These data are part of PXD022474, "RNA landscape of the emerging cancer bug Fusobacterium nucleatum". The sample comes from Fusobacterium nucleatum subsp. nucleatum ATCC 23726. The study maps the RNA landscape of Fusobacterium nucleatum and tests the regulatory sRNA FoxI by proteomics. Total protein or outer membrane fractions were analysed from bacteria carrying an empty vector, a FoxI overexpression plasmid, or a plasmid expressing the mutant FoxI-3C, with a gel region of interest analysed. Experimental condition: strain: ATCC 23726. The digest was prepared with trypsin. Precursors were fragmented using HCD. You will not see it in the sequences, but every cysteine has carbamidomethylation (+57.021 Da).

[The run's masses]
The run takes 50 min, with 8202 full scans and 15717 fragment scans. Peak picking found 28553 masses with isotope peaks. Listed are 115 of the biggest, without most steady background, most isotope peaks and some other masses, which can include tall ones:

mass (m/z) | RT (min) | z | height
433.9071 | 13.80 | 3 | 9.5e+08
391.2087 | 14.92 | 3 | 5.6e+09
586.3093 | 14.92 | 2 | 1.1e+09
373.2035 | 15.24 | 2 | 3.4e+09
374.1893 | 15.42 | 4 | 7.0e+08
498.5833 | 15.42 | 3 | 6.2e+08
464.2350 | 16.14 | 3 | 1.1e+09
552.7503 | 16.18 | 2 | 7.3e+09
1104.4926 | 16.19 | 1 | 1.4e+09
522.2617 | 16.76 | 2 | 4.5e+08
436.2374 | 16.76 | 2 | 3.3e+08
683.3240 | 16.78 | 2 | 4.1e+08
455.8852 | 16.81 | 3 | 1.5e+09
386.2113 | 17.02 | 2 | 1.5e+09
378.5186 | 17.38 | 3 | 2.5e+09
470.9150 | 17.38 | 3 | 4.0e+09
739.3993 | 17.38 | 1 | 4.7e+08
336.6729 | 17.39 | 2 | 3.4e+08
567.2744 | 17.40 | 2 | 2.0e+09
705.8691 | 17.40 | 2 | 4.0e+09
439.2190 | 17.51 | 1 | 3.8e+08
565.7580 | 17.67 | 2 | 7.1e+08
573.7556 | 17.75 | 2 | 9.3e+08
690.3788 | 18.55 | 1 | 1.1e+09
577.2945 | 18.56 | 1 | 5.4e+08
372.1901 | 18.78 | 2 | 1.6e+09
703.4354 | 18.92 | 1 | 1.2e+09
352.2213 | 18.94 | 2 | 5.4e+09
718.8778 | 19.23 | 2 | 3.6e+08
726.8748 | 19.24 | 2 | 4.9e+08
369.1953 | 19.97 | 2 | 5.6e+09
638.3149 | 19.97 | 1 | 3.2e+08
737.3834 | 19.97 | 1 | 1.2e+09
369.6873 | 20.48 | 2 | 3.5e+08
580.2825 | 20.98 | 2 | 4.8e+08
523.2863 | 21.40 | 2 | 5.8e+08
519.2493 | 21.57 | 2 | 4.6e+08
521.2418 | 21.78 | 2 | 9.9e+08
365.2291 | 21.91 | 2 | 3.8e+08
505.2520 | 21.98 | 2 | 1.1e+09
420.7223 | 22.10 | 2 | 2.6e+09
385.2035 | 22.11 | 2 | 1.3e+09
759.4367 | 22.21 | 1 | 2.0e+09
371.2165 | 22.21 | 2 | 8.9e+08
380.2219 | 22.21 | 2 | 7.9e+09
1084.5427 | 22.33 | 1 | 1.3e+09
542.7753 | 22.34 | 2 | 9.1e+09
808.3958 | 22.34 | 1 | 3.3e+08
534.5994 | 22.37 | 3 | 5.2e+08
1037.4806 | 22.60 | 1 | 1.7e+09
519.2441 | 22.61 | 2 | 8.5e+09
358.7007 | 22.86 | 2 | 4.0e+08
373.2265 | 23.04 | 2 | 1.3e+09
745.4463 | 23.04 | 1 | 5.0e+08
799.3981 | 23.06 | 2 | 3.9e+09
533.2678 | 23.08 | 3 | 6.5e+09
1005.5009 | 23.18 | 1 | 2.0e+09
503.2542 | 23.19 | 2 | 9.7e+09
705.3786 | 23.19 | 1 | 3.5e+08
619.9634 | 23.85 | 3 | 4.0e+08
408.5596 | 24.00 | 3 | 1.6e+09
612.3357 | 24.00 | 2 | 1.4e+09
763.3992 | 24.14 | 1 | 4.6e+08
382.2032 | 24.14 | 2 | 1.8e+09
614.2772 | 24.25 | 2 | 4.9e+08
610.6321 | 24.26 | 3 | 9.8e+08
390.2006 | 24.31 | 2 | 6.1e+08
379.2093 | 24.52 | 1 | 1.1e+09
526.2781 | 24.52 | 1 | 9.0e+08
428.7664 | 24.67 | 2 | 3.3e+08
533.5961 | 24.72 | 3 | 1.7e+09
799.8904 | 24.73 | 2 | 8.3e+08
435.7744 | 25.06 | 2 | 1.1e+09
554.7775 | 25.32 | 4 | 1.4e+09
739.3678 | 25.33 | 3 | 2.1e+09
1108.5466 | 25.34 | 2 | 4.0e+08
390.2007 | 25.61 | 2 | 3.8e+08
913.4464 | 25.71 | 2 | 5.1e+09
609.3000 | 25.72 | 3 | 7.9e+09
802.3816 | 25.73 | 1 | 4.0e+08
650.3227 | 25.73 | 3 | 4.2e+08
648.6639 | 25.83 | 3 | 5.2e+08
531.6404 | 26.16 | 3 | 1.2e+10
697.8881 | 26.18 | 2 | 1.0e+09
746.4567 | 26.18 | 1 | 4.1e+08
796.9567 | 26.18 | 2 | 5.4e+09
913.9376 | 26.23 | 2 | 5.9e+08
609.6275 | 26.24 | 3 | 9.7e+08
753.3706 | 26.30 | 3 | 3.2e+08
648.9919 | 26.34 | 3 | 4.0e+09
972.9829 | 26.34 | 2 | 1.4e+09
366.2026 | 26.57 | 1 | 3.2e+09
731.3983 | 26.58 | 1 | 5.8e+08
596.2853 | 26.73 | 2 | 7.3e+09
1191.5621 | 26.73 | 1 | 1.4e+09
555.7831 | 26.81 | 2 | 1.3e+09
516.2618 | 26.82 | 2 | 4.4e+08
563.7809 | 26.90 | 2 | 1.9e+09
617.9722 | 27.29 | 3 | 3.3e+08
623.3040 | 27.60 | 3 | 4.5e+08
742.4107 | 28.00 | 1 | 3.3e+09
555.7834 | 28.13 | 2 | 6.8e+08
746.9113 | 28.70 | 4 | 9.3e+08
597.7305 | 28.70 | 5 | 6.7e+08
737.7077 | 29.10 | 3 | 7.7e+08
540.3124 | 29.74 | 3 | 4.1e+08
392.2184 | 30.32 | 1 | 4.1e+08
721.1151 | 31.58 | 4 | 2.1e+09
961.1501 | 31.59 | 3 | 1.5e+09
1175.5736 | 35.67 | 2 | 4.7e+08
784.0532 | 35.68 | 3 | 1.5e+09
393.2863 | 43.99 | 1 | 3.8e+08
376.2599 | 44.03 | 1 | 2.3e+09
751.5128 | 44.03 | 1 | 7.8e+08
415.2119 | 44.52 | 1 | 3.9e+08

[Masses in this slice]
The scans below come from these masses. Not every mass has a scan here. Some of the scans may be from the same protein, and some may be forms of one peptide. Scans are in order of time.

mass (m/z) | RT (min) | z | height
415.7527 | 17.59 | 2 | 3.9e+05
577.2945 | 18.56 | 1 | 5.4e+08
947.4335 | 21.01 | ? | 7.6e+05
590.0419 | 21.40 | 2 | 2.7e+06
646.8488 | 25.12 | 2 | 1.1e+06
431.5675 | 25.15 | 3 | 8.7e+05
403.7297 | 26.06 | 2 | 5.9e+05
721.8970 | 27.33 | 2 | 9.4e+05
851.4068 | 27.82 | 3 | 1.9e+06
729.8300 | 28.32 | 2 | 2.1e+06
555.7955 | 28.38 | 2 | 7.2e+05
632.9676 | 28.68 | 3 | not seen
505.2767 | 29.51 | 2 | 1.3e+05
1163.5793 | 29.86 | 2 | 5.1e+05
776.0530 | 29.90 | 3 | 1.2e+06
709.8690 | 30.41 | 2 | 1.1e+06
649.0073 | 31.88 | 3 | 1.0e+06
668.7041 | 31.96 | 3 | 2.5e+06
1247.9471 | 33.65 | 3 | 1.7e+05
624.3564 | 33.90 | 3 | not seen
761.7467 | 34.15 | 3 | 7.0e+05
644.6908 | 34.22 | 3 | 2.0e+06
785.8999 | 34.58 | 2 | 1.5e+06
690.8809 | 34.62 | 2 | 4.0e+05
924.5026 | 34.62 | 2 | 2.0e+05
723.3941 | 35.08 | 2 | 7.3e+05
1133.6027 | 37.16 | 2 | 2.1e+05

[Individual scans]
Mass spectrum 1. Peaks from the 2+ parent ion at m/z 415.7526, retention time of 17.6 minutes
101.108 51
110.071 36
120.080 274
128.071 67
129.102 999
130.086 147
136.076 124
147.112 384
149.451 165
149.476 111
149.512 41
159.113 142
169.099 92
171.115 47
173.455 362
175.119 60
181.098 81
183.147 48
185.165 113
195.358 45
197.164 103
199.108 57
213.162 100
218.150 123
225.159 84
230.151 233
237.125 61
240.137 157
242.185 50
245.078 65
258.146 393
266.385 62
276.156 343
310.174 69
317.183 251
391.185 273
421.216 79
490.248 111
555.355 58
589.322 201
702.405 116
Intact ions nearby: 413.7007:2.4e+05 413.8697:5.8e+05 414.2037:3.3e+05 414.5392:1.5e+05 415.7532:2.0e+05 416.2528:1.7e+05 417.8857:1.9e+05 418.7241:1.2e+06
Fragment assignments: y1-18 (129.102), y2-18 (258.146), y1 (147.112), y2 (276.156), y3 (391.185), y5 (589.322), y1-17 (130.086), y6 (702.405), y4 (490.248), b2-17 (225.159), b5 (555.355), a1 (101.108), b2 (242.185)
Candidate peptides:
- KLVVDEK: 0.99

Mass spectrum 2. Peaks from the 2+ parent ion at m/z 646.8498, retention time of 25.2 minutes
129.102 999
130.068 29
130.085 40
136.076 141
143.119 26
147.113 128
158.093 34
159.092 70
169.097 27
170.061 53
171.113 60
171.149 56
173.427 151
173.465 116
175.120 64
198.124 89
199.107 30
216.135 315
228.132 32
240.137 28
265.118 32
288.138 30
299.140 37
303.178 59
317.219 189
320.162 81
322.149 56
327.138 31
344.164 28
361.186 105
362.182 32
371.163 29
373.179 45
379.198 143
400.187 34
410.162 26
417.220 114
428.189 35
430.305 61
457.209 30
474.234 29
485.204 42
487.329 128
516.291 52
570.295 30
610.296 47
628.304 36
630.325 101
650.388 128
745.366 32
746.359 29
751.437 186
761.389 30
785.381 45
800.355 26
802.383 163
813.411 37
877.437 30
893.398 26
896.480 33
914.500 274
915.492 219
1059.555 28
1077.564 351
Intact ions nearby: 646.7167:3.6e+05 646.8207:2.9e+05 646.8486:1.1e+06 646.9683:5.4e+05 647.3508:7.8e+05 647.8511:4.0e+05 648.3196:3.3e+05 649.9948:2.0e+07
Fragment assignments: y1-18 (129.102), y9 (1077.564), b2 (216.135), y8 (914.500), y3 (317.219), y7 (751.437), b3 (379.198), immonium Y (136.076), y5 (487.329), y6 (650.388), y1 (147.113), b3-18 (361.186), b2-18 (198.124), y4 (430.305), int. GI (171.113), int. YTYG (485.204), y1-17 (130.085), int. YT (265.118), b2-17 (199.107), y9-18 (1059.555), int. GI-28 (143.119)
Candidate peptides:
- SKYYTYGIGIK: 0.99

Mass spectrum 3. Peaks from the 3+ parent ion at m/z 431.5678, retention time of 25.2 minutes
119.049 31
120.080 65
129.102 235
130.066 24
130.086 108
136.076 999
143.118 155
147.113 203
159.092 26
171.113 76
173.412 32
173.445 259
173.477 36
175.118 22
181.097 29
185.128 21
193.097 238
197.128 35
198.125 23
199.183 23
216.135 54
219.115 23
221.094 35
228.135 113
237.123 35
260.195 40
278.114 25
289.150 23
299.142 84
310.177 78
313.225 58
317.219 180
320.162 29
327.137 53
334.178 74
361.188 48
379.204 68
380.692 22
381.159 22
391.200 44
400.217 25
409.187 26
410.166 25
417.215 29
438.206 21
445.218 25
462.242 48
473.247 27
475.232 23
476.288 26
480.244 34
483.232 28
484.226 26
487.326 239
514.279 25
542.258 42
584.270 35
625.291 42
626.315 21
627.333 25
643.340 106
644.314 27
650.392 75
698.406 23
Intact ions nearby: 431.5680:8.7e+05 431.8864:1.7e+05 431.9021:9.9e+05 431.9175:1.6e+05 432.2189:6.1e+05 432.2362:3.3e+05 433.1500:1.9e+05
The same neutral mass as scan 2, at another charge and at about the same time. The peaks in common include that scan's b2, b3, y1, y3, y5 and y6.
Fragment assignments: immonium Y (136.076), y5 (487.326), int. YG-28 (193.097), y1-18 (129.102), y1 (147.113), y3 (317.219), int. GI-28 (143.118), int. GIG (228.135), y1-17 (130.086), int. YY-28 (299.142), int. GI (171.113), y6 (650.392), int. YGI (334.178), b3 (379.204), b2 (216.135), int. YY (327.137), b3-18 (361.188), int. YGIG (391.200), b4 (542.258), b5-18 (625.291), y2 (260.195), int. YG (221.094), b3-18^2 (181.097), b2-18 (198.125)
Candidate peptides:
- SKYYTYGIGIK: 0.99

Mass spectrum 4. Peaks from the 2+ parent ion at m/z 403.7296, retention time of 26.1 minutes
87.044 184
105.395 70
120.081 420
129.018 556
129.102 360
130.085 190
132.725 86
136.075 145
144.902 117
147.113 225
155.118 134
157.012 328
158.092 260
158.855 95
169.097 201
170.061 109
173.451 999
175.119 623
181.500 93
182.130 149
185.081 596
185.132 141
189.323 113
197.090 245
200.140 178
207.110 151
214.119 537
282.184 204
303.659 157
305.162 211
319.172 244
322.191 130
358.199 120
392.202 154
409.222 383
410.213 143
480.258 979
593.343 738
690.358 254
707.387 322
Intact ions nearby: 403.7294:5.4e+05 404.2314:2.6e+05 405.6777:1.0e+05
Fragment assignments: y4 (480.258), y5 (593.343), y1 (175.119), b2 (214.119), immonium F (120.081), y3 (409.222), y6 (707.387), y1-17 (158.092), y6-17 (690.358), y2-17 (305.162), y2 (322.191)
Candidate peptides:
- VNIASFR: 0.99

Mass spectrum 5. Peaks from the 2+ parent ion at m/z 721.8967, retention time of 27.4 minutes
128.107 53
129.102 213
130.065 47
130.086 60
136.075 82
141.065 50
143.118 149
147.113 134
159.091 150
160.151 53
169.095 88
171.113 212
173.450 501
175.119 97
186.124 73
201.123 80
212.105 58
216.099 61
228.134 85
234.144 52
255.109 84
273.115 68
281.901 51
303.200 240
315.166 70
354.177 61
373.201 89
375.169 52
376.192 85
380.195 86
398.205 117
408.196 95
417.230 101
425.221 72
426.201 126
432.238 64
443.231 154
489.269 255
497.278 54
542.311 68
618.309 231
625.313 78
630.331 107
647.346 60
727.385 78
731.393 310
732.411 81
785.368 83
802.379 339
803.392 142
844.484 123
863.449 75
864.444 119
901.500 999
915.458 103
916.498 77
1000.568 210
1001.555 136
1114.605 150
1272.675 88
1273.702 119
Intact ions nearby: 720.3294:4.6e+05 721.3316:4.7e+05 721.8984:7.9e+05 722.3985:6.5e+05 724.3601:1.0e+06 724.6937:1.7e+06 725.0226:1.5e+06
Fragment assignments: y9 (901.500), y7 (731.393), y5 (489.269), y3 (303.200), y6 (618.309), y1-18 (129.102), b2 (171.113), y10 (1000.568), b5 (443.231), y11 (1114.605), a2 (143.118), y1 (147.113), b5-17 (426.201), y8 (844.484), y13 (1272.675), b3 (228.134), b5-18 (425.221), int. TNV (315.166), y4 (432.238), int. TN (216.099), y1-17 (130.086)
Candidate peptides:
- VAGTNVGLLEGEGVK: 0.99

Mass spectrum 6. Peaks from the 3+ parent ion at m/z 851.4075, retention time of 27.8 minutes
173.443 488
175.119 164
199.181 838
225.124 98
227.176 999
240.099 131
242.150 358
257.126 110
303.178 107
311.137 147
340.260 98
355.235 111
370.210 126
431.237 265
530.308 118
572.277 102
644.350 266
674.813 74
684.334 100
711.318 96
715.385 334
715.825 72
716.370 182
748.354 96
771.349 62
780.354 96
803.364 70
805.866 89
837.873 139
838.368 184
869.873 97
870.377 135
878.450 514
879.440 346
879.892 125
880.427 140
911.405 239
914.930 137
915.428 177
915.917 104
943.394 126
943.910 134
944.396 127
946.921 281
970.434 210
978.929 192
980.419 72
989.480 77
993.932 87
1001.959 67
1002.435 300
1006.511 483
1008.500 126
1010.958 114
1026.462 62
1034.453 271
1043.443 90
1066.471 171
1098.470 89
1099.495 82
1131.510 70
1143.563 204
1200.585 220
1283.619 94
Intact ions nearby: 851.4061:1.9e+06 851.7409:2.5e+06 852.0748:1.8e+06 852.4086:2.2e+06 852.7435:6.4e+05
Fragment assignments: b2 (227.176), a2 (199.181), y7 (878.450), y8 (1006.511), int. LQ (242.150), y6 (715.385), y16-64^2 (946.921), y17-17^2 (1034.453), y5 (644.350), y3 (431.237), y15-64^2 (911.405), y10 (1200.585), y9 (1143.563), y16^2 (978.929), b14^2 isotope (838.368), y1 (175.119), b14^2 (837.873), y14^2 isotope (870.377), int. LQQ (370.210), y15^2 (943.394), y4 (530.308), int. LLQ (355.235), int. QQ (257.126), y2 (303.178), y9^2 (572.277), b3 (340.260), y14^2 (869.873), y11-64 (1283.619), y18-17^2 (1098.470), y8-17 (989.480)
Candidate peptides:
- ILLQQAFDEM[Oxidation]M[Oxidation]GHQYANVQQR: 0.99

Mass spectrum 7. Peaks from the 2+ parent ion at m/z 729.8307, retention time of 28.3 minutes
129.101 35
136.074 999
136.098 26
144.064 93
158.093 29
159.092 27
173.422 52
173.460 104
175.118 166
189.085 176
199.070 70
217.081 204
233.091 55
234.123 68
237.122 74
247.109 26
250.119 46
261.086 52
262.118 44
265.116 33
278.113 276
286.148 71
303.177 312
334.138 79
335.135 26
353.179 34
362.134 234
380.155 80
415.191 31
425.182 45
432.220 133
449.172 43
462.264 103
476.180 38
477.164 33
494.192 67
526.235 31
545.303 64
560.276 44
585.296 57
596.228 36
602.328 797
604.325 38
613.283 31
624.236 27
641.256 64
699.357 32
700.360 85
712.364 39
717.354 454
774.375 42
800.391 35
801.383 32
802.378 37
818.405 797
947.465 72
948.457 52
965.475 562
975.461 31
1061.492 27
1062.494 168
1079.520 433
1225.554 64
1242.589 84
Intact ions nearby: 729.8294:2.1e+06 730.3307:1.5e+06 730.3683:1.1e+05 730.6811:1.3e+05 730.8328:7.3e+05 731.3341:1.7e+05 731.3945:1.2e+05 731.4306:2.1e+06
Fragment assignments: immonium Y (136.074), y7 (818.405), y5 (602.328), y8 (965.475), y6 (717.354), y9 (1079.520), y2 (303.177), int. YN (278.113), b3-18 (362.134), b2 (217.081), a2 (189.085), y9-17 (1062.494), y1 (175.118), y3 (432.220), y10 (1242.589), y8-18 (947.465), y2-17 (286.148), b2-18 (199.070), int. NF-28 (234.123), b4 (494.192), y10-17 (1225.554), b5 (641.256), y4 (545.303), y5-17 (585.296), y8-17 (948.457), int. YN-28 (250.119), int. YNF (425.182), int. NF (262.118), b4-18 (476.180), y7-18 (800.391), b4-17 (477.164), y7-17 (801.383), y10-17^2 (613.283), y3-17 (415.191), int. TYNF (526.235), y1-17 (158.093), y9-18 (1061.492), b5-17 (624.236)
Candidate peptides:
- DTYNFTDGLEQR: 0.99

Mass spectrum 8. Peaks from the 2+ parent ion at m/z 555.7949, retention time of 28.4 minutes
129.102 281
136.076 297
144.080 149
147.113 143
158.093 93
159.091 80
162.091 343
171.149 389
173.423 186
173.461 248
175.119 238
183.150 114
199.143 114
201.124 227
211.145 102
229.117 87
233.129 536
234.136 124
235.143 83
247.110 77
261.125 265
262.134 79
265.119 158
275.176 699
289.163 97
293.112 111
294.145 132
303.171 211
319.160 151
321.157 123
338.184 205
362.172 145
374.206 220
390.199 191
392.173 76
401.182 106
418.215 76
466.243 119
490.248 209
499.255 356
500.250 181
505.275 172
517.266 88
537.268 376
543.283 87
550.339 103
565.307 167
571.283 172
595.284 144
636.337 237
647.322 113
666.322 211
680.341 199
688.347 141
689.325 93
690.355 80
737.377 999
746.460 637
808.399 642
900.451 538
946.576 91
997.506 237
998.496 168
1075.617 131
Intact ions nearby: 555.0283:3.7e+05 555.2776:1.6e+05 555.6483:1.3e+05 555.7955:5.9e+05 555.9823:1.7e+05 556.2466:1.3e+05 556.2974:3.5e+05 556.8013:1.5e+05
Fragment assignments: y7 (737.377), y8 (900.451), y5 (537.268), y9^2 (499.255), immonium Y (136.076), y1-18 (129.102), y6 (636.337), y9 (997.506), b3 (374.206), y9-18^2 (490.248), y4 (390.199), y3 (319.160), int. PYT (362.172), y1 (147.113), a2 (183.150), b2 (211.145)
Candidate peptides:
- IPYTVFAGDK: 0.99

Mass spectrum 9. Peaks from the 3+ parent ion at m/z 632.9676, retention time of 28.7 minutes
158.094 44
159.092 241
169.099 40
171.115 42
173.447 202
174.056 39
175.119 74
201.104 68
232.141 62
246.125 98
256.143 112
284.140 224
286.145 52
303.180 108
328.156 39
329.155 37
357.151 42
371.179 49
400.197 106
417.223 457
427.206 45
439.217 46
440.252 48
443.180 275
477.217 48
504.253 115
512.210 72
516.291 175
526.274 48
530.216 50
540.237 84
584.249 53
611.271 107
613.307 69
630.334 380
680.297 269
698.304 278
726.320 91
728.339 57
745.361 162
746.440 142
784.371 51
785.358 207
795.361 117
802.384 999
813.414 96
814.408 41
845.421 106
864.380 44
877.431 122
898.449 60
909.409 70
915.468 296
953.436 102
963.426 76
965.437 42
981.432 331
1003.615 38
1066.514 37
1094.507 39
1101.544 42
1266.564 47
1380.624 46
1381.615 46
Fragment assignments: no assignments
Candidate peptides: unassigned

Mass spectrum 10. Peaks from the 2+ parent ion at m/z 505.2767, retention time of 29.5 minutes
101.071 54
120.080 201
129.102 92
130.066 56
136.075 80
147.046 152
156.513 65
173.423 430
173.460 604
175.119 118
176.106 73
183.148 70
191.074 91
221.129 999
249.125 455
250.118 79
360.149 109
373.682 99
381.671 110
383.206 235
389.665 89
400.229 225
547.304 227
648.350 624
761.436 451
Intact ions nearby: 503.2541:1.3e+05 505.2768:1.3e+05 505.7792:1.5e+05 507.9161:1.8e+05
Fragment assignments: a2 (221.129), y5 (648.350), b2 (249.125), y6 (761.436), y3-17 (383.206), y4 (547.304), y3 (400.229), immonium F (120.080), y1 (175.119), immonium Q (101.071)
Candidate peptides:
- TFITFPQR: 0.99

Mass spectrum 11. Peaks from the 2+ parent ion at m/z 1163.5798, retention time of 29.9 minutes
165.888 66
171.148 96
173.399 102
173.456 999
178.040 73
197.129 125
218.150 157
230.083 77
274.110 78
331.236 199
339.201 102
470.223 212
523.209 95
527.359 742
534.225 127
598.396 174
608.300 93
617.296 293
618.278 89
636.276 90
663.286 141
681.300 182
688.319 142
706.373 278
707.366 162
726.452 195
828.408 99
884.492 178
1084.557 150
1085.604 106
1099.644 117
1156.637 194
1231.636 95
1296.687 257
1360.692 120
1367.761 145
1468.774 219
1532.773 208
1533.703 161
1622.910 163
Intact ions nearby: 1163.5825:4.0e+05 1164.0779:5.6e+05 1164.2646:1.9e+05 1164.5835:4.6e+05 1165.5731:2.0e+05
Fragment assignments: y5 (527.359), b6-64 (617.296), y18-64 (1468.774), b5-64 (470.223), y18 (1532.773), y3 (331.236), y8 (726.452), y14 (1156.637), b6 (681.300), y6 (598.396), y17-18^2 (707.366), y2 (218.150), y23^2 (1084.557), b6-18 (663.286), b5 (534.225), y16 (1360.692)
Candidate peptides:
- GTDM[Oxidation]LFITAGM[Oxidation]GGGTGTGAAPVIAK: 0.90

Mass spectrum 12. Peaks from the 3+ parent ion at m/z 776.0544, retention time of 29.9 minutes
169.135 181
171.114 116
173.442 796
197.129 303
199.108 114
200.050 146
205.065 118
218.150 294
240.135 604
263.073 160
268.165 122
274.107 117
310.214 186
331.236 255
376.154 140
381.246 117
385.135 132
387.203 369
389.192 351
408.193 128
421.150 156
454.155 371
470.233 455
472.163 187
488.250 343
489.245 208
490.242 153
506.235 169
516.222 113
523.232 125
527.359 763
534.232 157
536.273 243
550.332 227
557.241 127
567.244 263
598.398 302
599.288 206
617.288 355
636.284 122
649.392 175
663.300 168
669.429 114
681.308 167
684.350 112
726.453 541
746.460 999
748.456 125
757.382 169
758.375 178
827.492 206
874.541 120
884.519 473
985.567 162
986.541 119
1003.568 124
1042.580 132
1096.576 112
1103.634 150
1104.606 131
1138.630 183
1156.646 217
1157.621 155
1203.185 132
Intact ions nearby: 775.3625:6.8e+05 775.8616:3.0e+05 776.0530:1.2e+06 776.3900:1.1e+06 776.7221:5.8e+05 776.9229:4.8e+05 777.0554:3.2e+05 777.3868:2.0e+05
Same neutral mass as scan 11, at another charge and at about the same time. The peaks in common include that scan's b5, y2, y3, y5, y6, y8 and y14.
Fragment assignments: y5 (527.359), int. AAP (240.135), y8 (726.453), y10 (884.519), y6 (598.398), y2 (218.150), y3 (331.236), y14 (1156.646), y9 (827.492), int. PVI (310.214), y14-18 (1138.630), y18-17^2 (758.375), y11 (985.567), b5 (534.232), int. DM[Oxidation]L (376.154), y12 (1042.580), int. APV (268.165), b3 (274.107), y7 (669.429), b5-18 (516.222)
Candidate peptides:
- GTDM[Oxidation]LFITAGM[Oxidation]GGGTGTGAAPVIAK: 0.99

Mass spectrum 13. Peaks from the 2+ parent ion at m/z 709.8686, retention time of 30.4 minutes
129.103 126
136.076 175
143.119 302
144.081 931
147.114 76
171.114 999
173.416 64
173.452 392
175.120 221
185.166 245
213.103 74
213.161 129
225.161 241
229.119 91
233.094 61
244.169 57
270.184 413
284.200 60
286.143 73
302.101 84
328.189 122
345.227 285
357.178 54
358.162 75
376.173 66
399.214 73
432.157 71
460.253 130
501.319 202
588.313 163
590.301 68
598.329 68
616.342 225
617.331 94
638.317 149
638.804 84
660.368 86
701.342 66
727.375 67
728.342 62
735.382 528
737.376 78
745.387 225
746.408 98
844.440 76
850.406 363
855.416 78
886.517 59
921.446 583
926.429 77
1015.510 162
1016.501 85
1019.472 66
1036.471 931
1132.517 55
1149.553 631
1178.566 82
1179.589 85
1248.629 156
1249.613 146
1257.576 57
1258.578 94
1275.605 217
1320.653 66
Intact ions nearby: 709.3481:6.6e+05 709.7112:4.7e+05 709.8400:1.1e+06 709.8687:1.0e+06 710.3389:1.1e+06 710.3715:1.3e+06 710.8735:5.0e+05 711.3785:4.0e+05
Fragment assignments: b2 (171.114), y9 (1036.471), y10 (1149.553), y8 (921.446), y6 (735.382), b3 (270.184), y7 (850.406), a2 (143.119), y3 (345.227), int. VL-28 (185.166), y1 (175.120), y5 (588.313), y11 (1248.629), y4 (460.253), int. VL (213.161), int. VLD (328.189), int. LD (229.119), int. DAD (302.101), int. DAV (286.143), int. AVL (284.200)
Candidate peptides:
- VAVLDADFQDAVR: 0.99

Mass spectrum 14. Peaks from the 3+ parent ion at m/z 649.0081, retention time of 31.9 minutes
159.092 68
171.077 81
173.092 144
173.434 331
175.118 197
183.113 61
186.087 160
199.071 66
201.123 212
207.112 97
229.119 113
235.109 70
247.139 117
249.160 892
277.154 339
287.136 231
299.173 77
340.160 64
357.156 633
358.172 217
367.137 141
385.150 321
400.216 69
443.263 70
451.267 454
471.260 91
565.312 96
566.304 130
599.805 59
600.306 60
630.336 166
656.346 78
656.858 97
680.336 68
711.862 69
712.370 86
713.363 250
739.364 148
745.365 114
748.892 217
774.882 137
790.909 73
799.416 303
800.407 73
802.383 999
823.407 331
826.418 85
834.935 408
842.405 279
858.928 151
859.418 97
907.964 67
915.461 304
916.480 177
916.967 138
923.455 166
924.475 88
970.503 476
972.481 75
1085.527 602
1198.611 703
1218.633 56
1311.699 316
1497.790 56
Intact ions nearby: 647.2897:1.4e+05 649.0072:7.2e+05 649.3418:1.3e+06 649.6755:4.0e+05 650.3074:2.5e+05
Fragment assignments: a2 (249.160), y9 (1198.611), y8 (1085.527), y7 (970.503), y3 (451.267), y14^2 (834.935), b2 (277.154), y10 (1311.699), y13^2 (799.416), y6 (842.405), y5 (713.363), int. TGQ (287.136), int. ATGQ (358.172), y12^2 (748.892), int. LD-28 (201.123), y1 (175.118), int. GQ (186.087), b13-17^2 (739.364), int. AT (173.092), int. LD (229.119), int. YA-28 (207.112), y11-17^2 isotope (712.370), y14-17^2 (826.418), y10^2 (656.346), int. GQI (299.173), y13-17^2 (790.909), int. YA (235.109), int. TGQI (400.216), y11-17^2 (711.862), y9^2 isotope (600.306), y9^2 (599.805)
Candidate peptides:
- IYATGQILDKEFDYLR: 0.99

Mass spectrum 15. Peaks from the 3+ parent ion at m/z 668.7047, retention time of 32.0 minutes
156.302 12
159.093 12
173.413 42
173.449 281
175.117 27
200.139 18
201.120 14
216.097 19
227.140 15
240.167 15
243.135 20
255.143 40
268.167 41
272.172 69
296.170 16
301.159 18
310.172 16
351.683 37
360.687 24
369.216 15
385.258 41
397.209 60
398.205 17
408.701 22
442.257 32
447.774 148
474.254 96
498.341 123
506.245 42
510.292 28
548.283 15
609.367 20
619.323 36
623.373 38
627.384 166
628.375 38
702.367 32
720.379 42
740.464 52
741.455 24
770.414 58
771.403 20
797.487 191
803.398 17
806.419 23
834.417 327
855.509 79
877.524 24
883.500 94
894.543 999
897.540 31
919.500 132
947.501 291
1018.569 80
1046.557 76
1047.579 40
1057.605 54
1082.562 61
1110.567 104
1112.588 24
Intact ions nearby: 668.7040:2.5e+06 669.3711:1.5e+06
Fragment assignments: y8 (894.543), b7 (834.417), b8 (947.501), y7 (797.487), y5 (627.384), y8^2 (447.774), a8 (919.500), y4 (498.341), b9 (1110.567), b8^2 (474.254), b8-64 (883.500), y2 (272.172), a9 (1082.562), int. PGIE (397.209), b7-64 (770.414), y9 (1057.605), y6 (740.464), b4 (506.245), b6 (720.379), y3 (385.258), int. PGI (268.167), y2-17 (255.143), int. PGIEIL (623.373), b6-18^2 (351.683), b5 (619.323), b6-18 (702.367), int. PGIEI (510.292), y1 (175.117), y8-17 (877.524), b6^2 (360.687), a7 (806.419), b7-18^2 (408.701), int. IE (243.135), y5-18 (609.367), int. TN (216.097), b5-18^2 (301.159)
Candidate peptides:
- RTM[Oxidation]TLTNLYPGIEILPR: 0.99

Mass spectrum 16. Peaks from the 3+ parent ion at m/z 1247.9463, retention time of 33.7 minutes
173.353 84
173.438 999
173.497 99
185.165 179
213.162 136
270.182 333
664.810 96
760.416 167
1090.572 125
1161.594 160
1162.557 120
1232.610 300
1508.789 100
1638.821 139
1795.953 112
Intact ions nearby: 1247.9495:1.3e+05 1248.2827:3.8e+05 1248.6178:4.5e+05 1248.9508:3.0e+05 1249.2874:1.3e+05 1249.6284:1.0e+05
Fragment assignments: b3 (270.182), y11 (1232.610), a2 (185.165), y6 (760.416), y10 (1161.594), b2 (213.162), y13 (1508.789)
Candidate peptides:
- VIGVGGGGGNAINDM[Oxidation]LYSGVTGVEYIAANTDKQDLEK: 0.60

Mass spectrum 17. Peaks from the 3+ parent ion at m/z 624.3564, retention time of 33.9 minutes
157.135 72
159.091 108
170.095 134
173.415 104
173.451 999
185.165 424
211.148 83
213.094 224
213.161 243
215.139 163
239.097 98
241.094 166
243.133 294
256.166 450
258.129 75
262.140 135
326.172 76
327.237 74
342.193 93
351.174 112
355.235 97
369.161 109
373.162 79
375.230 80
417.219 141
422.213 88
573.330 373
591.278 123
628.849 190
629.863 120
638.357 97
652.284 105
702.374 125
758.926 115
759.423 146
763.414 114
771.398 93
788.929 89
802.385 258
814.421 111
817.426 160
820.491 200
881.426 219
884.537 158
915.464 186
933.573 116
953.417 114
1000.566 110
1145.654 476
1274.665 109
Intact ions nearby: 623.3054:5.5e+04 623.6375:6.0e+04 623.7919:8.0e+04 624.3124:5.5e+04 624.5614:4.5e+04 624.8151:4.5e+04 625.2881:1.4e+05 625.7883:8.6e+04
Fragment assignments: y10 (1145.654), b3 (256.166), y10^2 (573.330), y7 (820.491), y11-18^2 (628.849), y13^2 isotope (759.423), y2 (262.140), y12^2 (702.374), y8 (933.573), y13^2 (758.926), b4 (355.235), y3 (375.230), int. PDL (326.172), a4 (327.237)
Candidate peptides:
- AAIVIEEPDLGKFILDK: 0.99

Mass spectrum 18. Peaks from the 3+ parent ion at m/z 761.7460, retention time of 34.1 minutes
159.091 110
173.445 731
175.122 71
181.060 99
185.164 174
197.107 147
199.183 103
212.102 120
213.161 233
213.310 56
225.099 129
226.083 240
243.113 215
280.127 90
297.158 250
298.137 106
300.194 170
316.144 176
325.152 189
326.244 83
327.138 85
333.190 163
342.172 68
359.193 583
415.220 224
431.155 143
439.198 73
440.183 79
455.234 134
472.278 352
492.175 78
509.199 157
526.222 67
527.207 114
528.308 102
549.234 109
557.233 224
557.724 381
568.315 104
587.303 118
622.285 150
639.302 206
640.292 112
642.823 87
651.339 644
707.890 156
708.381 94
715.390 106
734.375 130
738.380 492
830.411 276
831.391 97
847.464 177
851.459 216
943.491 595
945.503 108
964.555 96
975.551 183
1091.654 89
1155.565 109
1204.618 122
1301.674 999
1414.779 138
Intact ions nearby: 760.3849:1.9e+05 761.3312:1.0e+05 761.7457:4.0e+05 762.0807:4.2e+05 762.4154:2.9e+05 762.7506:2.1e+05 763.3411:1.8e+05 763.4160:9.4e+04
Fragment assignments: y11 (1301.674), y11^2 (651.339), y3 (359.193), b7-18 (738.380), y4 (472.278), b2-17 (226.083), int. LV (213.161), y7-18^2 (415.220), b8-18 (851.459), b2 (243.113), b6-18 (639.302), b3-17 (325.152), y8 (975.551), y7 (847.464), int. LV-28 (185.164), int. SLV (300.194), y12^2 (707.890), y12 (1414.779), y6 (734.375), b2-18 (225.099), y10 (1204.618), int. PN (212.102), y5 (587.303), b5-17 (527.207), b6-17 (640.292), b9-18 (964.555), y11-17^2 (642.823), int. LVI (326.244), b4-17 (440.183), b4-18 (439.198), b3 (342.172), b5-18 (526.222)
Candidate peptides:
- QNVDSLVIIPNDKLFDLPDK: 0.99

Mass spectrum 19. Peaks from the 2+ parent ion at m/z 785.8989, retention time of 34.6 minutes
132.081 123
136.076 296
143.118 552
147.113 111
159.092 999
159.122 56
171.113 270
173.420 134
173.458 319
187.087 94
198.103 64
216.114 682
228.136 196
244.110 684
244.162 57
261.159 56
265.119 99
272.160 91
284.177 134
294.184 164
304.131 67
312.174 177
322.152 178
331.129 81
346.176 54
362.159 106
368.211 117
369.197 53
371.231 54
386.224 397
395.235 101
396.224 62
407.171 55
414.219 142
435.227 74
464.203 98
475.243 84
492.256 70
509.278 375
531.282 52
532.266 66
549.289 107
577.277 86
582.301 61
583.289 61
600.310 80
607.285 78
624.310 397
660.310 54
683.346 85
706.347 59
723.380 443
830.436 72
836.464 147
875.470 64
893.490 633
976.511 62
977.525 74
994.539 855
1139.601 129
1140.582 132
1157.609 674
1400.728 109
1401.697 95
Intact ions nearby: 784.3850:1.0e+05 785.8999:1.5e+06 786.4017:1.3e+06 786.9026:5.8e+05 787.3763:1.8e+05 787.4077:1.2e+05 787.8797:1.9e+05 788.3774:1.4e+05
Fragment assignments: immonium W (159.092), y9 (994.539), int. GW (244.110), y10 (1157.609), y8 (893.490), a2 (143.118), y6 (723.380), y5 (624.310), a4 (386.224), y4 (509.278), immonium Y (136.076), b2 (171.113), b3 (228.136), y2 (294.184), y7 (836.464), b4 (414.219), y10-17 (1140.582), y10-18 (1139.601), y1 (147.113), y12 (1400.728), a5 (549.289), y3 (395.235), b5 (577.277), int. DNT (331.129), y5-17 (607.285), int. YTGI (435.227), y9-17 (977.525), b8-18 (830.436), y4-17 (492.256), y8-18 (875.470), y9-18 (976.511), y6-17 (706.347), b6-18 (660.310), int. TGIV (371.231)
Candidate peptides:
- GIGWYTGIVDNTFK: 0.99

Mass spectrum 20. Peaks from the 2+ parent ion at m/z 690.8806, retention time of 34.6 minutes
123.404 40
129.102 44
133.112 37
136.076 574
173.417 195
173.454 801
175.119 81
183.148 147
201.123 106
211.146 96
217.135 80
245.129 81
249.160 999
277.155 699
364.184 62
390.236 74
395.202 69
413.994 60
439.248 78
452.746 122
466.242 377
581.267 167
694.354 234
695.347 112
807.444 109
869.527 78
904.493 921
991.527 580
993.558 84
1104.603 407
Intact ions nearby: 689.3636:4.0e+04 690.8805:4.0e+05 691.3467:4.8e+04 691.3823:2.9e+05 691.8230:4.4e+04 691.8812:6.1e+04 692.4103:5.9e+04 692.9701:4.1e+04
Fragment assignments: a2 (249.160), y8 (904.493), b2 (277.155), y9 (991.527), immonium Y (136.076), y10 (1104.603), y4 (466.242), y6 (694.354), y5 (581.267), int. PI-28 (183.148), y8^2 (452.746), y7 (807.444), int. LS (201.123), int. PI (211.146), y1 (175.119), b3 (390.236), y3 (395.202), int. YLS (364.184)
Candidate peptides:
- LYLSPILDAYGR: 0.99

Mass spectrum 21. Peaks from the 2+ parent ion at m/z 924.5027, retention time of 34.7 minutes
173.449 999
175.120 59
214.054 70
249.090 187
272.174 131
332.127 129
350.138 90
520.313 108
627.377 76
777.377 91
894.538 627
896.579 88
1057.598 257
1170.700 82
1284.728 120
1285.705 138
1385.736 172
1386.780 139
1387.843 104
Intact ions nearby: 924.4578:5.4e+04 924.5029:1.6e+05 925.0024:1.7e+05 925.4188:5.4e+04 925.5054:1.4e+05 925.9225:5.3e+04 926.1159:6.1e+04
Against scan 15, the neutral mass is about 156.10 Da lighter. Recurring here: scan 15's y1, y2, y5, y8 and y9. Moved by the same mass: that scan's b4 to 350.138 (b3 here).
Fragment assignments: y8 (894.538), y9 (1057.598), b2 (249.090), y2 (272.174), b3-18 (332.127), y11 (1284.728), b3 (350.138), y10 (1170.700), y5 (627.377), y1 (175.120)
Candidate peptides:
- TM[Oxidation]TLTNLYPGIEILPR: 0.99

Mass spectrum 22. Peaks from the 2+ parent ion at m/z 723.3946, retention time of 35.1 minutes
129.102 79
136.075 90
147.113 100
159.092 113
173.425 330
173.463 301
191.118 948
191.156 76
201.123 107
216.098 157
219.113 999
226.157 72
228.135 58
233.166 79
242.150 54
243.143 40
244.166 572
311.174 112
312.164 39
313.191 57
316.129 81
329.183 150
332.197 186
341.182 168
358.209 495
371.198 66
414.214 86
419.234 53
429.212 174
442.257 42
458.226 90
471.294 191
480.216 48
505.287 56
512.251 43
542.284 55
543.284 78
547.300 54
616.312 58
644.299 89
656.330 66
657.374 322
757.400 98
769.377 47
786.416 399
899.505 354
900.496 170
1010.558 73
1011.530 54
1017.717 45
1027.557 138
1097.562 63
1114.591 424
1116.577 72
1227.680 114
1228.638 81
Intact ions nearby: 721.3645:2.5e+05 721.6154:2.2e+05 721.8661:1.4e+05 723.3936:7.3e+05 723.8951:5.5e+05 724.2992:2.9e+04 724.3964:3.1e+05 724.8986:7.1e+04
Fragment assignments: b2 (219.113), a2 (191.118), y2 (244.166), y3 (358.209), y9 (1114.591), y6 (786.416), y7 (899.505), y5 (657.374), y4 (471.294), b3 (332.197), int. IEW (429.212), y3-17 (341.182), int. SQ (216.098), int. LSQ (329.183), y8 (1027.557), y10 (1227.680), immonium W (159.092), int. LSQ-18 (311.174), int. LS (201.123), y1 (147.113), int. SQIE (458.226), int. WLN (414.214), int. EW (316.129), y1-18 (129.102), y2-18 (226.157), y9-17 (1097.562), int. LN (228.135), int. QI (242.150), b4 (419.234)
Candidate peptides:
- AFLSQIEWLNPK: 0.99

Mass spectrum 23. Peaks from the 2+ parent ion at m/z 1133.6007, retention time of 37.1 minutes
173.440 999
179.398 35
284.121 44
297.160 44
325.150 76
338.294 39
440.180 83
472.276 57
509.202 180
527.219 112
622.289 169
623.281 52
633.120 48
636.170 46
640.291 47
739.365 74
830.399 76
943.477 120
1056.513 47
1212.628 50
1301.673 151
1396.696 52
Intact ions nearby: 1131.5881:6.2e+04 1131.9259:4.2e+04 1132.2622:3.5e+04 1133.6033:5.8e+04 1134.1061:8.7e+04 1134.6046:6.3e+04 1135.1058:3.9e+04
Compared with scan 18, the neutral mass is about 17.03 Da lighter. The peaks in common include that scan's y4 and y11. Shifted by that mass: scan 18's b3 to 325.150.
Fragment assignments: b5-18 (509.202), b6-18 (622.289), y11 (1301.673), b5 (527.219), b4 (440.180), b3 (325.150), b7 (739.365), y4 (472.276), b6 (640.291), a3 (297.160)
Candidate peptides:
- [Gln->pyro-Glu]-QNVDSLVIIPNDKLFDLPDK: 0.90

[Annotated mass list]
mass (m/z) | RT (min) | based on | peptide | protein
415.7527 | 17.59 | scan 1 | KLVVDEK | FN1929
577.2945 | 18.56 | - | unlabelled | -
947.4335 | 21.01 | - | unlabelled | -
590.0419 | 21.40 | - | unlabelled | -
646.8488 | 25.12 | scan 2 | SKYYTYGIGIK | Autotransporter beta-domain protein (D5RDJ8)
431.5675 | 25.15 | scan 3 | SKYYTYGIGIK | Autotransporter beta-domain protein (D5RDJ8)
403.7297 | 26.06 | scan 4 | VNIASFR | rpsD
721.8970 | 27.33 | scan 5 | VAGTNVGLLEGEGVK | Peptidase S8/S53 domain-containing protein (D5RB84)
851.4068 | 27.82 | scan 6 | ILLQQAFDEM[Oxidation]M[Oxidation]GHQYANVQQR | Autotransporter beta-domain protein (D5RDJ8)
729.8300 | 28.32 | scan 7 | DTYNFTDGLEQR | Autotransporter beta-domain protein (D5RDJ8)
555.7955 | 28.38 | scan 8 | IPYTVFAGDK | Autotransporter beta-domain protein (D5RDJ8)
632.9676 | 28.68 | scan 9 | unlabelled | -
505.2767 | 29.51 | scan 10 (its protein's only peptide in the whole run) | TFITFPQR | ShlB/FhaC/HecB family hemolysin secretion/activation protein (A0A323TUL8) (rests on one peptide)
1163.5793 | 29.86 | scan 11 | GTDM[Oxidation]LFITAGM[Oxidation]GGGTGTGAAPVIAK | ftsZ
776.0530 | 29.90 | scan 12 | GTDM[Oxidation]LFITAGM[Oxidation]GGGTGTGAAPVIAK | ftsZ
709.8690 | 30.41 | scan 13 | VAVLDADFQDAVR | Peptidase S8/S53 domain-containing protein (D5RB84)
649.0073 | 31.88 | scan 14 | IYATGQILDKEFDYLR | Autotransporter beta-domain protein (D5RDJ8)
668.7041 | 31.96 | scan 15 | RTM[Oxidation]TLTNLYPGIEILPR | Peptidase S8/S53 domain-containing protein (D5RB84)
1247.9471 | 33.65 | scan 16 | VIGVGGGGGNAINDM[Oxidation]LYSGVTGVEYIAANTDKQDLEK (uncertain) | ftsZ, if the peptide is right
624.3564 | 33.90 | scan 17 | AAIVIEEPDLGKFILDK | Uncharacterized protein (D5R9W8)
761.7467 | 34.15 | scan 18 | QNVDSLVIIPNDKLFDLPDK | ftsZ
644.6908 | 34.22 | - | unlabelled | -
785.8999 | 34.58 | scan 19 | GIGWYTGIVDNTFK | Autotransporter beta-domain protein (D5RDJ8)
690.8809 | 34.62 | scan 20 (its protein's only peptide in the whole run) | LYLSPILDAYGR | IS3 family transposase (A0ABN5J6S8) (rests on one peptide)
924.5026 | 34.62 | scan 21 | TM[Oxidation]TLTNLYPGIEILPR | Peptidase S8/S53 domain-containing protein (D5RB84)
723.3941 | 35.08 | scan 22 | AFLSQIEWLNPK | Uncharacterized protein (D5R9W8)
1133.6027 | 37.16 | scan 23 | [Gln->pyro-Glu]-QNVDSLVIIPNDKLFDLPDK | ftsZ

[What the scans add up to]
- Scans 2, 3, 6, 7, 8, 14 and 19: 6 peptides of Autotransporter beta-domain protein (HMPREF0397_1283, D5RDJ8). These scans cover residues 1992-2001, 2006-2017, 2043-2079, 2132-2145 and 2205-2215 of its 2368 residues.
- Scans 5, 13, 15 and 21: 4 peptides of Peptidase S8/S53 domain-containing protein (HMPREF0397_0469, D5RB84). These scans cover residues 134-161 and 177-193 of its 700 residues.
- Scans 11, 12, 18 and 23: 2 peptides of Cell division protein FtsZ (ftsZ, D5RBA6). These scans cover residues 92-116 and 153-172 of its 360 residues. Scan 16 may belong here too.
- Scans 17 and 22: 2 peptides of Uncharacterized protein (HMPREF0397_0003, D5R9W8). These scans cover residues 131-147 and 151-162 of its 329 residues.